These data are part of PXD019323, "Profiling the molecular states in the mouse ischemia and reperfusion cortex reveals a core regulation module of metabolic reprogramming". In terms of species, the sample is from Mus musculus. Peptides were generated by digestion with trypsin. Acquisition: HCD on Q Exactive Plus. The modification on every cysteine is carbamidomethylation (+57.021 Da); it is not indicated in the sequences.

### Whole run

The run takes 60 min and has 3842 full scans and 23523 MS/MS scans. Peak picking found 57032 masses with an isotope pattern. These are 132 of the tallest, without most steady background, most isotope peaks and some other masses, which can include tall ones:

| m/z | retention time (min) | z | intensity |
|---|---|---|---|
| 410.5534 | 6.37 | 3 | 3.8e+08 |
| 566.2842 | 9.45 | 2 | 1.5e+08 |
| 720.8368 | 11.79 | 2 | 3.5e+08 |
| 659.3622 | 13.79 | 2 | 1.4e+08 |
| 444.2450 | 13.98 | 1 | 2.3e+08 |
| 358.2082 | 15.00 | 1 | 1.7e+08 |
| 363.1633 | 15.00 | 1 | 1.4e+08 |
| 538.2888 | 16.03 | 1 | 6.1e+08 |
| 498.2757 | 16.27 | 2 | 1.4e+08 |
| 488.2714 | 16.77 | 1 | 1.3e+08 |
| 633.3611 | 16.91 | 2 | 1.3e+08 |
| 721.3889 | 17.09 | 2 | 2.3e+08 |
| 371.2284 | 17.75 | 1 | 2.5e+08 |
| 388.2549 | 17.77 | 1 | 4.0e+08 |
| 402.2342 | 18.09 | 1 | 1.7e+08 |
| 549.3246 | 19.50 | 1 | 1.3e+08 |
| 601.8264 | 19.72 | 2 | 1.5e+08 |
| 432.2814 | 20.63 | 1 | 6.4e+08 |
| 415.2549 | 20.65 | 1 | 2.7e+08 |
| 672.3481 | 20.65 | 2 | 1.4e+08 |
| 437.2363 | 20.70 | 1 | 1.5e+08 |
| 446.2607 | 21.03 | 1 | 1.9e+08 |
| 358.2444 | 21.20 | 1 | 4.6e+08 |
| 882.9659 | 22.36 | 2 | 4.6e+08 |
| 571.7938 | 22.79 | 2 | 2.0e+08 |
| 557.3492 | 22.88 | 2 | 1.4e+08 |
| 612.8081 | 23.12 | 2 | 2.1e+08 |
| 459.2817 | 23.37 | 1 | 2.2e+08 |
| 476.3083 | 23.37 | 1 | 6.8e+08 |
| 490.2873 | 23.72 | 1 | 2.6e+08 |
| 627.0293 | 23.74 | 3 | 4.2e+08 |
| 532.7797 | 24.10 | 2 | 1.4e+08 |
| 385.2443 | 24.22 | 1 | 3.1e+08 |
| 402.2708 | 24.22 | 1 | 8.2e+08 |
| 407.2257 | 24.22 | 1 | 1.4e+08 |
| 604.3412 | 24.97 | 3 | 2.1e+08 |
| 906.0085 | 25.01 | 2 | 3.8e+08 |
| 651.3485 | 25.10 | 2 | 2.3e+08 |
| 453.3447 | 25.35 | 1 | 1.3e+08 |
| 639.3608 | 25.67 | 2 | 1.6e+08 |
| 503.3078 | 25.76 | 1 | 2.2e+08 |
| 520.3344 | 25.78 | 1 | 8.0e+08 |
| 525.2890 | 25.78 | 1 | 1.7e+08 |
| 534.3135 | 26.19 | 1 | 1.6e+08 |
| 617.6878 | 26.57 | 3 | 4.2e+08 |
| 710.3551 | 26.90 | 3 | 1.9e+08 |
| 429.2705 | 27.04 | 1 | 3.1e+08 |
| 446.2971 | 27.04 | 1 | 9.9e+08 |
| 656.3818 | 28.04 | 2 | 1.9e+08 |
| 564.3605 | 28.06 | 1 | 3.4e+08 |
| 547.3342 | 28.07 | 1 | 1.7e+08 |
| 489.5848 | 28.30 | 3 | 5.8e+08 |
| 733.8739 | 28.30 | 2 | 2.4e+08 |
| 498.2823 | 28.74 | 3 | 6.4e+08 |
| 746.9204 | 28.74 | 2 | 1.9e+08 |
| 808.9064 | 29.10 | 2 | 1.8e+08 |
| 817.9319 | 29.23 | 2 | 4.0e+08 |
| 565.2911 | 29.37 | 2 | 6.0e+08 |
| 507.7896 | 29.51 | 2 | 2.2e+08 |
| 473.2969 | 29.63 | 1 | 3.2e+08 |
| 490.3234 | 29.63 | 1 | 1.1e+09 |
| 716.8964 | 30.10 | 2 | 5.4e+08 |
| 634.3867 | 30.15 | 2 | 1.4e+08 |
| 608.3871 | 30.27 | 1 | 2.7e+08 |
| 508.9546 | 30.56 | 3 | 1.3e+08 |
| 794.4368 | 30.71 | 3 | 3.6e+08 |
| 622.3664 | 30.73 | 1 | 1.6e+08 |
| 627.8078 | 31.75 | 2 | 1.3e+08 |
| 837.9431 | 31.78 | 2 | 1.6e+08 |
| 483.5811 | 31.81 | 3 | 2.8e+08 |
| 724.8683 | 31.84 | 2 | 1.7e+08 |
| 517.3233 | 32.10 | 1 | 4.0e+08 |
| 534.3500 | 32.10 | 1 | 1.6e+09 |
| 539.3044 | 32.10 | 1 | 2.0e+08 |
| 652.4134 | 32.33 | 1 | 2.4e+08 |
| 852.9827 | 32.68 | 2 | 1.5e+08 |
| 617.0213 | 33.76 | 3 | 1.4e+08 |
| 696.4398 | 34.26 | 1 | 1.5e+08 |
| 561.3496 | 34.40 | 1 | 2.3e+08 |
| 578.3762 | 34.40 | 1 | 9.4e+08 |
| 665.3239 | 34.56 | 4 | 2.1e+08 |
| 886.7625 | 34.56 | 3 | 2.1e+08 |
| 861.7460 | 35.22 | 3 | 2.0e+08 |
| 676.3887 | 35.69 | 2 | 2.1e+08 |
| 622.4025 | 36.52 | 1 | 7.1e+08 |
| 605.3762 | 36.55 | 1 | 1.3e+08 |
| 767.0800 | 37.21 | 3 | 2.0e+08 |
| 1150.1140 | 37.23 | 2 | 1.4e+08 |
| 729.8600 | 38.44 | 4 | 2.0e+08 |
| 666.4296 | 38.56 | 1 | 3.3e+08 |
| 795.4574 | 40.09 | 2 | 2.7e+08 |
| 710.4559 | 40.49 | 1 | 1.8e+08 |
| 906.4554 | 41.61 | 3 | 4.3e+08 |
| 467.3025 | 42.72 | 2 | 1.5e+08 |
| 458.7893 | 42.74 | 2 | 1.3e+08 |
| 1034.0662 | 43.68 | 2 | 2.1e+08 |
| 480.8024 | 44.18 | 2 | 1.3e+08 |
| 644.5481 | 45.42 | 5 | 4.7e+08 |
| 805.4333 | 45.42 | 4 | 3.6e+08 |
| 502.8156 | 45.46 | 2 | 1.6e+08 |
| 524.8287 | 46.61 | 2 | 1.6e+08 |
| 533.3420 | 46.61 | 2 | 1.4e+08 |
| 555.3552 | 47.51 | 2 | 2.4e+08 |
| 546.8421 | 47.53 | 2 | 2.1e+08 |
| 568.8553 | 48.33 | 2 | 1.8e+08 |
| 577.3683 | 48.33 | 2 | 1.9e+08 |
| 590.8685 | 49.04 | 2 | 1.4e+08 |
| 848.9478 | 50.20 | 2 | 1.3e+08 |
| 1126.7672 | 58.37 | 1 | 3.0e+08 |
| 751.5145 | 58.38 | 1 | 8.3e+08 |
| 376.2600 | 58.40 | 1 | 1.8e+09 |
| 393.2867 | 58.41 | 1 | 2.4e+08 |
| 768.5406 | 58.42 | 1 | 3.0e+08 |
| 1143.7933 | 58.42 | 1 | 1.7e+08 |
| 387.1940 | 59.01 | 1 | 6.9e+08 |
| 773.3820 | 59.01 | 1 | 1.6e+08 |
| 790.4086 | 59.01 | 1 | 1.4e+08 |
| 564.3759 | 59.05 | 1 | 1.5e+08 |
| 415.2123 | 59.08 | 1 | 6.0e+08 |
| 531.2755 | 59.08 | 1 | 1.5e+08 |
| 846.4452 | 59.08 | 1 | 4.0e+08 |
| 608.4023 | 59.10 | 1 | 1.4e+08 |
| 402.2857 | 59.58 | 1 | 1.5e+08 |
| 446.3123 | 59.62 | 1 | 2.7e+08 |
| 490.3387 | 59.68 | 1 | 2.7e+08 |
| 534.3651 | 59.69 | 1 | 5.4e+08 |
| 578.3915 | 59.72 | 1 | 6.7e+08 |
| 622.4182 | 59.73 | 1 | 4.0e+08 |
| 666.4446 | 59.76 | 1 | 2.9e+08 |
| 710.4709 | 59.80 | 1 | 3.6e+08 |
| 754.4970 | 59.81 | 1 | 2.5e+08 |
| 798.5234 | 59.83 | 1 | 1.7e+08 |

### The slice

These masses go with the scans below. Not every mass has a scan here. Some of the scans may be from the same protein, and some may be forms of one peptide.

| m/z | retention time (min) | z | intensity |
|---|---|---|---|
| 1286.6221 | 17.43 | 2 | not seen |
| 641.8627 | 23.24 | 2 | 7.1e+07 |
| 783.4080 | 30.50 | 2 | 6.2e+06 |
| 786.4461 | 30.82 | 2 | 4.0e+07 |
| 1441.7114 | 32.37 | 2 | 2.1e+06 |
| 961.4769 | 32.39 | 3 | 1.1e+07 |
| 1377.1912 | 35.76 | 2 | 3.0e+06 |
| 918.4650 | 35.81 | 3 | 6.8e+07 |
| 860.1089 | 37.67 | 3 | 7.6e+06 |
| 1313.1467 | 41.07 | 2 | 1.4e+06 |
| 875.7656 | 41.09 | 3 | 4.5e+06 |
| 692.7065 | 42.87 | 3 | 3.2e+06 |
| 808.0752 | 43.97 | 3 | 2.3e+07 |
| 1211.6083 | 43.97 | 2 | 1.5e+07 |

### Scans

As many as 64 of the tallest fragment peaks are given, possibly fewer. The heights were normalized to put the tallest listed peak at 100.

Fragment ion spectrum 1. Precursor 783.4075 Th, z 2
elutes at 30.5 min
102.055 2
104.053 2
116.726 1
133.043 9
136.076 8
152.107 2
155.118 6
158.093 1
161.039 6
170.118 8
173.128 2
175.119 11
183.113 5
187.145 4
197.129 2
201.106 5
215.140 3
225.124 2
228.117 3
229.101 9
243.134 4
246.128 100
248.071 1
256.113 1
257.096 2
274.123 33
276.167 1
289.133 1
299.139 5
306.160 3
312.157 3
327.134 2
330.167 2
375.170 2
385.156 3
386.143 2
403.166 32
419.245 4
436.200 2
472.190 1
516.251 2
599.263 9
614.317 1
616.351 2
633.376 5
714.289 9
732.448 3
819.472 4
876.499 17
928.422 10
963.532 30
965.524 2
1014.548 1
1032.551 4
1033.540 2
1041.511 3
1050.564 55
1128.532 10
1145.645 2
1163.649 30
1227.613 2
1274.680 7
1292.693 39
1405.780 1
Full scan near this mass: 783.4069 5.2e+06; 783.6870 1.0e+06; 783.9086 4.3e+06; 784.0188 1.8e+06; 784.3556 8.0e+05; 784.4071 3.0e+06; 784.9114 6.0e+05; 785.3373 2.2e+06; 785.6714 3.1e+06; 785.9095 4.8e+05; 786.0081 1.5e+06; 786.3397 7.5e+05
Best match: CIELSSGSVK[+86.0368]LMR
P(correct): 90%
Other possibilities: none
Peaks accounted for:
imm. E 102.06
imm. M 104.05
a(1) 133.04
y(1)-NH3 158.09
y(1) 175.12
IE-CO internal 215.14
IE-H2O internal 225.12
IE internal 243.13
a(2) 246.13
b(2)-H2O 256.11
b(2) 274.12
y(2)-NH3 289.13
y(2) 306.16
ELS-H2O internal 312.16
ELS internal 330.17
a(3) 375.17
b(3)-H2O 385.16
b(3) 403.17
y(3) 419.25
b(4) 516.25
y(4)-NH3 616.35
y(4) 633.38
y(5) 732.45
y(6) 819.47
y(7) 876.50
y(8) 963.53
y(9)-H2O 1032.55
y(9)-NH3 1033.54
y(9) 1050.56
y(10)-H2O 1145.65
y(10) 1163.65
y(11)-H2O 1274.68
y(11) 1292.69
y(12) 1405.78

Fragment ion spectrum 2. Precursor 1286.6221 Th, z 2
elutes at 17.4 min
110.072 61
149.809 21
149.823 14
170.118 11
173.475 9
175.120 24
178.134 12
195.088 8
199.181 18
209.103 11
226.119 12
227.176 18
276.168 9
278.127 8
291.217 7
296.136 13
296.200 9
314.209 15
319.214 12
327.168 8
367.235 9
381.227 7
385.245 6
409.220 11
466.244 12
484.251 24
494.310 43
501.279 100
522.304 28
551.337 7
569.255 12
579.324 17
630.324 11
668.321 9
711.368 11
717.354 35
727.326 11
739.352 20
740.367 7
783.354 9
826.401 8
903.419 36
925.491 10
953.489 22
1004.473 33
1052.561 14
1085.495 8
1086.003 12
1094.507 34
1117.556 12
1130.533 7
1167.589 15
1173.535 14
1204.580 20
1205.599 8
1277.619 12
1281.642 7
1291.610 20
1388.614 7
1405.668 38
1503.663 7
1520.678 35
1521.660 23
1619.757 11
Best match: IISAHGCK[+86.0368]VDNSSLTGESEPQTR
P(correct): 90%
Other possibilities: none
Peaks accounted for:
imm. H 110.07
y(1) 175.12
HG internal 195.09
a(2) 199.18
AH internal 209.10
PQ internal 226.12
b(2) 227.18
y(2) 276.17
SAH-H2O internal 278.13
SAH internal 296.14
b(3)-H2O 296.20
b(3) 314.21
PQT internal 327.17
b(4)-H2O 367.24
b(4) 385.25
ISAH internal 409.22
y(4)-NH3 484.25
a(5) 494.31
y(4) 501.28
b(5) 522.30
HGCK[+86.0368] internal 569.26
b(6) 579.32
y(5) 630.32
y(6) 717.35
b(7) 739.35
b(15)-H2O²⁺ 826.40
y(8) 903.42
a(8) 925.49
b(8) 953.49
y(9) 1004.47
b(9) 1052.56
y(19)-H2O²⁺ 1085.50
y(19)-NH3²⁺ 1086.00
y(19)²⁺ 1094.51
y(10) 1117.56
b(10) 1167.59
y(21)²⁺ 1173.54
y(11) 1204.58
precursor-H2O²⁺ 1277.62
b(11) 1281.64
y(12) 1291.61
y(13)-NH3 1388.61
y(13) 1405.67
y(14)-NH3 1503.66
y(14) 1520.68
y(15) 1619.76

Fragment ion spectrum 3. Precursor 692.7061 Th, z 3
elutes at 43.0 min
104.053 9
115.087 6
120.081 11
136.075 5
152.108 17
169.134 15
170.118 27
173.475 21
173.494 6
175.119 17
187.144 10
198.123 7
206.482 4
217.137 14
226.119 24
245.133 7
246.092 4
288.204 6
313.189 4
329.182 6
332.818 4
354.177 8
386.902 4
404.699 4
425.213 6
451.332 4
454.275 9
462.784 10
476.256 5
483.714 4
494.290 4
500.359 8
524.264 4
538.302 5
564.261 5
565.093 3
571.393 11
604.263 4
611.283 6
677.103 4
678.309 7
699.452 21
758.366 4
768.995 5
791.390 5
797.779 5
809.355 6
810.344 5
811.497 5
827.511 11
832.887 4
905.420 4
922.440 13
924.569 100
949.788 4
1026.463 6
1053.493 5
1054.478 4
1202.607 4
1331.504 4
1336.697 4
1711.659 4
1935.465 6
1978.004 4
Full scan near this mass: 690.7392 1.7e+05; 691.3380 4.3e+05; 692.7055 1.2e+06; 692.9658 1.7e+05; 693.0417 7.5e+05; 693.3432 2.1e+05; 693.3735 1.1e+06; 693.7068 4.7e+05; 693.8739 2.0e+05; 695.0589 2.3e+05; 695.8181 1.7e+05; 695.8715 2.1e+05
Best match: IMESFK[+72.0211]NMVPQQALVIR
P(correct): 85%
Other possibilities: anything else, probability 15%
Peaks accounted for:
imm. M 104.05
imm. F 120.08
y(1) 175.12
PQ-CO internal 198.12
a(2) 217.14
PQ internal 226.12
b(2) 245.13
NM internal 246.09
y(2) 288.20
QAL internal 313.19
PQQ internal 354.18
b(6)²⁺ 404.70
PQQA internal 425.21
y(8)-NH3²⁺ 454.28
y(8)²⁺ 462.78
y(4) 500.36
PQQAL internal 538.30
y(5) 571.39
y(6) 699.45
y(7) 827.51
b(7)-NH3 905.42
b(7) 922.44
y(8) 924.57
b(8) 1053.49

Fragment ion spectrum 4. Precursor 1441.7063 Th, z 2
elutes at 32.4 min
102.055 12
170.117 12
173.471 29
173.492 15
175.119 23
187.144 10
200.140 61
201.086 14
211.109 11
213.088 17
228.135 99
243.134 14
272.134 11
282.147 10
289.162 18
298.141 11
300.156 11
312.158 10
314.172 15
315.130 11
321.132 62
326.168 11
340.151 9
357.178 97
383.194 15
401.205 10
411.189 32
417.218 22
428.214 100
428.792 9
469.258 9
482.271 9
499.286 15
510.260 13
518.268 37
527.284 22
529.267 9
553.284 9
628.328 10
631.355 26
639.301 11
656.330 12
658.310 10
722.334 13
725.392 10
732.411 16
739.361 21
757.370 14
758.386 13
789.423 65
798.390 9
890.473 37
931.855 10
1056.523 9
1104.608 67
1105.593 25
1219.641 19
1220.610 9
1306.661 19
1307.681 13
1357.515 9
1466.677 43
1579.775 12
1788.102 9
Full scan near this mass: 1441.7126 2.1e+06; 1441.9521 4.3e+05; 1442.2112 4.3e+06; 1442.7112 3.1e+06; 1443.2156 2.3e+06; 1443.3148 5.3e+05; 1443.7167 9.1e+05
Best match: NLEAVETLGSTSTICSDK[+86.0368]TGTLTQNR
P(correct): 90%
Other possibilities: none
Peaks accounted for:
imm. E 102.06
y(1) 175.12
a(2) 200.14
EA internal 201.09
b(2)-NH3 211.11
b(2) 228.14
LE internal 243.13
y(2)-NH3 272.13
EAV-H2O internal 282.15
y(2) 289.16
EAV internal 300.16
LEA internal 314.17
b(3)-NH3 340.15
b(3) 357.18
AVET internal 401.21
b(4)-NH3 411.19
y(3) 417.22
b(4) 428.21
a(5) 499.29
b(5)-NH3 510.26
y(4) 518.27
b(5) 527.28
a(6) 628.33
y(5) 631.36
b(6)-NH3 639.30
b(6) 656.33
b(7)-H2O 739.36
b(7) 757.37
y(7) 789.42
y(8) 890.47
y(9) 1104.61
y(10) 1219.64
y(11) 1306.66
y(13) 1579.78

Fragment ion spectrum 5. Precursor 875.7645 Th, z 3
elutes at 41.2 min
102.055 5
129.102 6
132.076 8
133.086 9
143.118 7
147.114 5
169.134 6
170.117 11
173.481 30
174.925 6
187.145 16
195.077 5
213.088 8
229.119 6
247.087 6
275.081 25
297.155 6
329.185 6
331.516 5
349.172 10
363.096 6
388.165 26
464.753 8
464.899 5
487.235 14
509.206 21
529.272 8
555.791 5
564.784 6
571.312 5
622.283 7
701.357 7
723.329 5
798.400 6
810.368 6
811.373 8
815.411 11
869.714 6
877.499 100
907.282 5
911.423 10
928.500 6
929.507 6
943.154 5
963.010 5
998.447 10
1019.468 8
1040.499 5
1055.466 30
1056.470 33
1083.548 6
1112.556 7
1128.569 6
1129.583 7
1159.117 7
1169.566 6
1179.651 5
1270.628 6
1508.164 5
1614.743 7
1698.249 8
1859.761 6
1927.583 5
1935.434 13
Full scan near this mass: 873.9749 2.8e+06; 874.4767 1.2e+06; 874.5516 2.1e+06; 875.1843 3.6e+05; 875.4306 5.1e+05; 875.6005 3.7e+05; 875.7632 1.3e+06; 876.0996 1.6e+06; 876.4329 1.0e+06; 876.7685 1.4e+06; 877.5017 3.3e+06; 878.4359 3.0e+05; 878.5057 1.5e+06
Best match: NCLVK[+86.0368]NLEAVETLGSTSTICSDK
P(correct): 90%
Other possibilities: none
Peaks accounted for:
imm. E 102.06
y(1)-H2O 129.10
y(1) 147.11
a(2) 247.09
b(2) 275.08
y(3) 349.17
CSD internal 363.10
b(3) 388.17
b(7)²⁺ 464.75
b(4) 487.24
y(4) 509.21
b(8)²⁺ 529.27
b(9)-H2O²⁺ 555.79
b(9)²⁺ 564.78
K[+86.0368]NLE internal 571.31
y(5) 622.28
b(5) 701.36
y(6) 723.33
y(7) 810.37
b(6) 815.41
y(8) 911.42
b(7) 928.50
b(7) isotope 929.51
y(9) 998.45
b(8)-NH3 1040.50
y(10) 1055.47
y(10) isotope 1056.47
b(9) 1128.57

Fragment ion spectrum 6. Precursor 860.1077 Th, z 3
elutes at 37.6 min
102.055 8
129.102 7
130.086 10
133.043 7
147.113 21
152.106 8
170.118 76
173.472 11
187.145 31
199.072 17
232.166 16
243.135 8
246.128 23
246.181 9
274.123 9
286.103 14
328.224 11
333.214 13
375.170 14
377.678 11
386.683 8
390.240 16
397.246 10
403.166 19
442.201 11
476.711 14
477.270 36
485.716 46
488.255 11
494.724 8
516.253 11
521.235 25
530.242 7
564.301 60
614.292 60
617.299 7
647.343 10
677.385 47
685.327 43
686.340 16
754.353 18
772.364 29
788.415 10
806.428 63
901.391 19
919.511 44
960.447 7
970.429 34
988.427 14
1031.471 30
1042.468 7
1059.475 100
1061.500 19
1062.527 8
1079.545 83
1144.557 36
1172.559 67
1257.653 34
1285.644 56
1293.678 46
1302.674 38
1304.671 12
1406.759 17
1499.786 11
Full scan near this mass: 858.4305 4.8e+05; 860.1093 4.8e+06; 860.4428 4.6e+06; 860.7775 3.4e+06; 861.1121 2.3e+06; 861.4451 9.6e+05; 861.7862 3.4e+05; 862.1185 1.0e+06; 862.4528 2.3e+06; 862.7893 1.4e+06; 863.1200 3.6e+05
Best match: RDVAGDASESALLK[+86.0368]CIELSSGSVK
P(correct): 90%
Other possibilities: none
Peaks accounted for:
imm. E 102.06
y(1)-H2O 129.10
y(1)-NH3 130.09
imm. C(cam) 133.04
y(1) 147.11
IE internal 243.14
CI-CO internal 246.13
y(2) 246.18
CI internal 274.12
LK[+86.0368] internal 328.22
y(3) 333.21
K[+86.0368]C internal 375.17
b(8)-H2O²⁺ 377.68
b(8)²⁺ 386.68
y(4) 390.24
CIE internal 403.17
b(9)-H2O²⁺ 442.20
y(5) 477.27
b(10)-H2O²⁺ 485.72
LK[+86.0368]C internal 488.26
b(10)²⁺ 494.72
CIEL internal 516.25
b(11)-H2O²⁺ 521.24
b(11)²⁺ 530.24
y(6) 564.30
b(6) 614.29
K[+86.0368]CIE internal 617.30
y(11)²⁺ 647.34
y(7) 677.39
b(7) 685.33
b(8)-H2O 754.35
b(8) 772.36
y(8)-H2O 788.42
y(8) 806.43
y(9) 919.51
a(10) 960.45
b(10)-H2O 970.43
b(10) 988.43
b(11) 1059.48
y(10)-NH3 1062.53
y(10) 1079.55
a(12) 1144.56
b(12) 1172.56
a(13) 1257.65
b(13) 1285.64
y(11) 1293.68
y(12) 1406.76
b(14) 1499.79

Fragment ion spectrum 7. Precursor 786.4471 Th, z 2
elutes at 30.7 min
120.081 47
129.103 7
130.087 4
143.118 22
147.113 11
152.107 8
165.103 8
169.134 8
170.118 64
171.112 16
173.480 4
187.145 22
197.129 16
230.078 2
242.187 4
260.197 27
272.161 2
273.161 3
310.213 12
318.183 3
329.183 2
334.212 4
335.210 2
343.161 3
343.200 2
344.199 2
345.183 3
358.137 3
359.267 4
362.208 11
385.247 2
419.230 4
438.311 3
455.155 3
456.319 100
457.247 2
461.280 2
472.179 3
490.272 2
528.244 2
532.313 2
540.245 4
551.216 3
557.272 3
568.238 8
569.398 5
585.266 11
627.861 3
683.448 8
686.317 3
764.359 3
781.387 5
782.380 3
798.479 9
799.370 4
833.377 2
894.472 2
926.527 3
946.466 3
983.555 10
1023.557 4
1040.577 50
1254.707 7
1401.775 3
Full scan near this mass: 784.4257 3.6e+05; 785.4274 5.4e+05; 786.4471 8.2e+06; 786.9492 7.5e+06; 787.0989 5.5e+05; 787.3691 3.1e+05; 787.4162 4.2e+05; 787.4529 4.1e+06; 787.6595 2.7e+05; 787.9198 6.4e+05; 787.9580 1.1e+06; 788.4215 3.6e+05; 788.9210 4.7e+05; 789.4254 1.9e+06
Best match: AVFK[+86.0368]GGQDNIPVLK
P(correct): 90%
Other possibilities: none
Peaks accounted for:
imm. F 120.08
y(1)-H2O 129.10
y(1)-NH3 130.09
a(2) 143.12
y(1) 147.11
PV-CO internal 169.13
b(2) 171.11
PV internal 197.13
DN internal 230.08
y(2)-H2O 242.19
y(2) 260.20
K[+86.0368]G internal 272.16
IPV internal 310.21
b(3) 318.18
K[+86.0368]GG internal 329.18
FK[+86.0368]-CO internal 334.21
DNI internal 343.16
QDN internal 358.14
y(3) 359.27
FK[+86.0368] internal 362.21
FK[+86.0368]G internal 419.23
y(4)-H2O 438.31
y(4) 456.32
VFK[+86.0368] internal 461.28
b(4) 532.31
y(5) 569.40
y(11)²⁺ 627.86
y(6) 683.45
y(7) 798.48
y(8) 926.53
y(9) 983.56
y(10)-NH3 1023.56
y(10) 1040.58
y(11) 1254.71
y(12) 1401.78

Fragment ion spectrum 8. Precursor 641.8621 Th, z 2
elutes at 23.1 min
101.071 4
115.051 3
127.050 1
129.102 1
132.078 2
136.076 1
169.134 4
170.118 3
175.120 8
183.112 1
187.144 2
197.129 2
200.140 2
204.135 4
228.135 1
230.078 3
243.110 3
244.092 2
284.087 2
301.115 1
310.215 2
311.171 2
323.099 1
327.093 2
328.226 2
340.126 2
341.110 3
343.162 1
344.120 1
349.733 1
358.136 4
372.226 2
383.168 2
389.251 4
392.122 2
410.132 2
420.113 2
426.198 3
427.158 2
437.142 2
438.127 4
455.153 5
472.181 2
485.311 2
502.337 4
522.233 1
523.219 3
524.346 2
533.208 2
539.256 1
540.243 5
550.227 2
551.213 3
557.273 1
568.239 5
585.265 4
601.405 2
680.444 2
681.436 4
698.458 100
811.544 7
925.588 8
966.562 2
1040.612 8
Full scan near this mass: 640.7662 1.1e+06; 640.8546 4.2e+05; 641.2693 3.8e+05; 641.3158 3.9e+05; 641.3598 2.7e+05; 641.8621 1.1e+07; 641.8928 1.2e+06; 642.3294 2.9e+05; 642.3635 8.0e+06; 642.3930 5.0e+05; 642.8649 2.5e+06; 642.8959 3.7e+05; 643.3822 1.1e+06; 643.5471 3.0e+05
Best match: GGQDNIPVLK[+86.0368]R
P(correct): 90%
Other possibilities: none
Peaks accounted for:
imm. Q 101.07
b(2) 115.05
PV-CO internal 169.13
y(1) 175.12
PV internal 197.13
NI-CO internal 200.14
NI internal 228.14
DN internal 230.08
b(3) 243.11
QD internal 244.09
GQD internal 301.12
IPV internal 310.22
LK[+86.0368] internal 328.23
b(4)-H2O 340.13
b(4)-NH3 341.11
DNI internal 343.16
y(5)²⁺ 349.73
b(4) 358.14
y(2)-NH3 372.23
y(2) 389.25
b(5)-NH3 455.15
b(5) 472.18
y(3)-NH3 485.31
y(3) 502.34
PVLK[+86.0368] internal 524.35
a(6) 557.27
b(6)-NH3 568.24
b(6) 585.27
y(4) 601.41
y(5)-NH3 681.44
y(5) 698.46
y(6) 811.54
y(7) 925.59
y(8) 1040.61

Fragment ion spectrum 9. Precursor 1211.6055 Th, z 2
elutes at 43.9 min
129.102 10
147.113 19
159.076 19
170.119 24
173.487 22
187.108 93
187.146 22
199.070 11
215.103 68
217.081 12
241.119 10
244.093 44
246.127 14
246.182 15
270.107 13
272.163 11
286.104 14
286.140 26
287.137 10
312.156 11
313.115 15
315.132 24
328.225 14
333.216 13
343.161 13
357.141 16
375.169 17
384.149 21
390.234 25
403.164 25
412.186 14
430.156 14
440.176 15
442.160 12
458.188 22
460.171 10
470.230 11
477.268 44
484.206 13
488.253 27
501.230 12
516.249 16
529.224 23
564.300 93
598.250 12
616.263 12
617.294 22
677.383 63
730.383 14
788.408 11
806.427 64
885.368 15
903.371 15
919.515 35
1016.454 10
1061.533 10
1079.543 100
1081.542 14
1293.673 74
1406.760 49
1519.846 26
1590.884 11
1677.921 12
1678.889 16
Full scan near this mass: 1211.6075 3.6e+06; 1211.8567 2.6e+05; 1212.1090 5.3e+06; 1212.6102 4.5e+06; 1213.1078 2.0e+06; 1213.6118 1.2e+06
Relative to scan 6, the neutral mass is about 156.10 Da lighter. Recurring here: scan 6's y(5), y(6), y(7), y(8), y(9), y(10), y(11) and y(12). Moved by the same mass: that scan's b(6) to 458.19 (b(5) here), b(7) to 529.22 (b(6) here), b(8) to 616.26 (b(7) here), b(11) to 903.37 (b(10) here), b(12) to 1016.45 (b(11) here).
Best match: DVAGDASESALLK[+86.0368]CIELSSGSVK
P(correct): 90%
Other possibilities: none
Peaks accounted for:
y(1)-H2O 129.10
y(1) 147.11
AS internal 159.08
a(2) 187.11
SE-H2O internal 199.07
b(2) 215.10
SE internal 217.08
AGD internal 244.09
y(2) 246.18
SAL internal 272.16
b(3) 286.14
AGDA internal 315.13
LK[+86.0368] internal 328.23
y(3) 333.22
b(4) 343.16
K[+86.0368]C internal 375.17
y(4) 390.23
CIE internal 403.16
b(5)-H2O 440.18
b(5) 458.19
y(5) 477.27
LK[+86.0368]C internal 488.25
a(6) 501.23
CIEL internal 516.25
b(6) 529.22
y(6) 564.30
b(7)-H2O 598.25
b(7) 616.26
K[+86.0368]CIE internal 617.29
y(7) 677.38
y(8) 806.43
b(10)-H2O 885.37
b(10) 903.37
y(9) 919.52
b(11) 1016.45
y(10)-H2O 1061.53
y(10) 1079.54
y(11) 1293.67
y(12) 1406.76
y(13) 1519.85
y(14) 1590.88
y(15) 1677.92

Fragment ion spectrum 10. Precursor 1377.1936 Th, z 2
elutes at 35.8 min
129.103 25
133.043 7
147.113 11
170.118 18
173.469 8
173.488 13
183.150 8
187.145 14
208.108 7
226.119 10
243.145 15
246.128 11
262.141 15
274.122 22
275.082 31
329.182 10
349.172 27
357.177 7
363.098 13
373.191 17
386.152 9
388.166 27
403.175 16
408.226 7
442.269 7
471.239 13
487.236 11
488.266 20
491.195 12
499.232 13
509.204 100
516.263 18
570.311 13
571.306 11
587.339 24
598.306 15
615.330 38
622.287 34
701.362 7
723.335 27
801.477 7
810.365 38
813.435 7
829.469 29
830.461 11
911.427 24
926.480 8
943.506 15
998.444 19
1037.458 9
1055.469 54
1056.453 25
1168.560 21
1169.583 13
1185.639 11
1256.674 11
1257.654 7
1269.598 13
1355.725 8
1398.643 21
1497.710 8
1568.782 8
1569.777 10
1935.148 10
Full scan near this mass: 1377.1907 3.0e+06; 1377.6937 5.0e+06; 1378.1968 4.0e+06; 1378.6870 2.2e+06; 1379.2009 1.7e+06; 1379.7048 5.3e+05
Compared with scan 5, the neutral mass is about 128.10 Da heavier. Recurring here: that scan's y(3), y(4), y(5), y(6), y(7), y(8), y(9) and y(10). Shifted by that mass: scan 5's b(2) to 403.18 (b(3) here), b(3) to 516.26 (b(4) here), b(4) to 615.33 (b(5) here), b(5) to 829.47 (b(6) here), b(6) to 943.51 (b(7) here).
Best match: KNCLVK[+86.0368]NLEAVETLGSTSTICSDK
P(correct): 90%
Other possibilities: none
Peaks accounted for:
y(1)-H2O 129.10
imm. C(cam) 133.04
y(1) 147.11
b(2)-NH3 226.12
b(2) 243.15
CL-CO internal 246.13
y(2) 262.14
CL internal 274.12
NC internal 275.08
K[+86.0368]N internal 329.18
y(3) 349.17
NLE internal 357.18
CSD internal 363.10
CLV internal 373.19
b(3)-NH3 386.15
NCL internal 388.17
b(3) 403.18
K[+86.0368]NL internal 442.27
NCLV internal 487.24
a(4) 488.27
y(4)-H2O 491.20
b(4)-NH3 499.23
y(4) 509.20
b(4) 516.26
K[+86.0368]NLE internal 571.31
b(5)-NH3 598.31
b(5) 615.33
y(5) 622.29
y(6) 723.34
y(7) 810.37
b(6) 829.47
y(8) 911.43
b(7)-NH3 926.48
b(7) 943.51
y(9) 998.44
y(10)-H2O 1037.46
y(10) 1055.47
y(11) 1168.56
b(9) 1185.64
b(10) 1256.67
y(12) 1269.60
b(11) 1355.73
y(13) 1398.64
y(14) 1497.71
b(13)-NH3 1568.78
b(13)-NH3 isotope 1569.78

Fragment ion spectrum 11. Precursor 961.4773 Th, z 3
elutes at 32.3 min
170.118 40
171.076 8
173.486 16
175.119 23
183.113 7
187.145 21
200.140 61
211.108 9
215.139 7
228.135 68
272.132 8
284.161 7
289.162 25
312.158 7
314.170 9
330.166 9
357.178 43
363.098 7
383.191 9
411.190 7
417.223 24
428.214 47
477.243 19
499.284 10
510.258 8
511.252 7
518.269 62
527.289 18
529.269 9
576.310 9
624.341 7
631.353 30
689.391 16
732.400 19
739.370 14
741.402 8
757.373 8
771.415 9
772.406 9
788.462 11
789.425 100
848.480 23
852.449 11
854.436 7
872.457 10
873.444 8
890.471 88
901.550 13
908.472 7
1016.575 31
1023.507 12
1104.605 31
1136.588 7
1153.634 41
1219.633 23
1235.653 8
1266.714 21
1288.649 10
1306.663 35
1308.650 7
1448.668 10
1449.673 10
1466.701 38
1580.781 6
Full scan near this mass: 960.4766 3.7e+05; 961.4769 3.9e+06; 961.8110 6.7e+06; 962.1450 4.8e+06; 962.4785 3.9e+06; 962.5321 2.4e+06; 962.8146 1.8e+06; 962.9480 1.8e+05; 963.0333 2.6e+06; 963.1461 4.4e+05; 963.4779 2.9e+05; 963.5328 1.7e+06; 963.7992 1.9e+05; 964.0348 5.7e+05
The same neutral mass as scan 4, at another charge and at about the same time. Shared peaks include scan 4's y(3), y(4), y(5), y(7), y(8), y(9), y(10) and y(11).
Best match: NLEAVETLGSTSTICSDK[+86.0368]TGTLTQNR
P(correct): 90%
Other possibilities: none
Peaks accounted for:
y(1) 175.12
TL-CO internal 187.15
a(2) 200.14
b(2)-NH3 211.11
TL internal 215.14
b(2) 228.14
y(2)-NH3 272.13
y(2) 289.16
LEA internal 314.17
DK[+86.0368] internal 330.17
b(3) 357.18
CSD internal 363.10
b(4)-NH3 411.19
y(3) 417.22
b(4) 428.21
b(5)-NH3 510.26
y(4) 518.27
b(5) 527.29
y(5) 631.35
y(6) 732.40
b(7)-H2O 739.37
b(7) 757.37
y(7)-H2O 771.42
y(7) 789.43
b(8)-H2O 852.45
y(8)-H2O 872.46
y(8)-NH3 873.44
y(8) 890.47
y(9) 1104.61
y(10) 1219.63
y(11)-H2O 1288.65
y(11) 1306.66
y(12)-H2O 1448.67
y(12)-NH3 1449.67
y(12) 1466.70

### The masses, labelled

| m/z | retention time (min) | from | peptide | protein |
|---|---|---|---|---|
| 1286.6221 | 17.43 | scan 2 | IISAHGCK[+86.0368]VDNSSLTGESEPQTR | Atp1a3 |
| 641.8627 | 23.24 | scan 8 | GGQDNIPVLK[+86.0368]R | Atp1a3 |
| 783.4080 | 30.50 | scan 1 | CIELSSGSVK[+86.0368]LMR | Atp1a3 |
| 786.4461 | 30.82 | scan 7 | AVFK[+86.0368]GGQDNIPVLK | Atp1a3 |
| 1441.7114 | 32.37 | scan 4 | NLEAVETLGSTSTICSDK[+86.0368]TGTLTQNR | Atp1a3 (or a close relative) |
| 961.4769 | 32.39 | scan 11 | NLEAVETLGSTSTICSDK[+86.0368]TGTLTQNR | Atp1a3 (or a close relative) |
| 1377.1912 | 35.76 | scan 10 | KNCLVK[+86.0368]NLEAVETLGSTSTICSDK | Atp1a3 (or a close relative) |
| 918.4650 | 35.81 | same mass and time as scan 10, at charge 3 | KNCLVK[+86.0368]NLEAVETLGSTSTICSDK | Atp1a3 (or a close relative) |
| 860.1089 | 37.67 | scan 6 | RDVAGDASESALLK[+86.0368]CIELSSGSVK | Atp1a3 |
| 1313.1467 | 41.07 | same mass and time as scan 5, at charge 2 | NCLVK[+86.0368]NLEAVETLGSTSTICSDK | Atp1a3 (or a close relative) |
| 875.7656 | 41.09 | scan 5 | NCLVK[+86.0368]NLEAVETLGSTSTICSDK | Atp1a3 (or a close relative) |
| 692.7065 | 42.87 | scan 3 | IMESFK[+72.0211]NMVPQQALVIR | Atp1a3 (or a close relative) |
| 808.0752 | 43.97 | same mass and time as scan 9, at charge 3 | DVAGDASESALLK[+86.0368]CIELSSGSVK | Atp1a3 |
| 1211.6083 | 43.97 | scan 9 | DVAGDASESALLK[+86.0368]CIELSSGSVK | Atp1a3 |

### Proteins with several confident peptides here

- Scans 1, 2, 3, 4, 5, 6, 7, 8, 9, 10 and 11: 10 peptides of Sodium/potassium-transporting ATPase subunit alpha-3 (Atp1a3, Q6PIC6). These scans cover residues 147-163, 195-217, 344-375 and 421-461 of its 1013 residues. 4 of the peptides could also come from a close relative.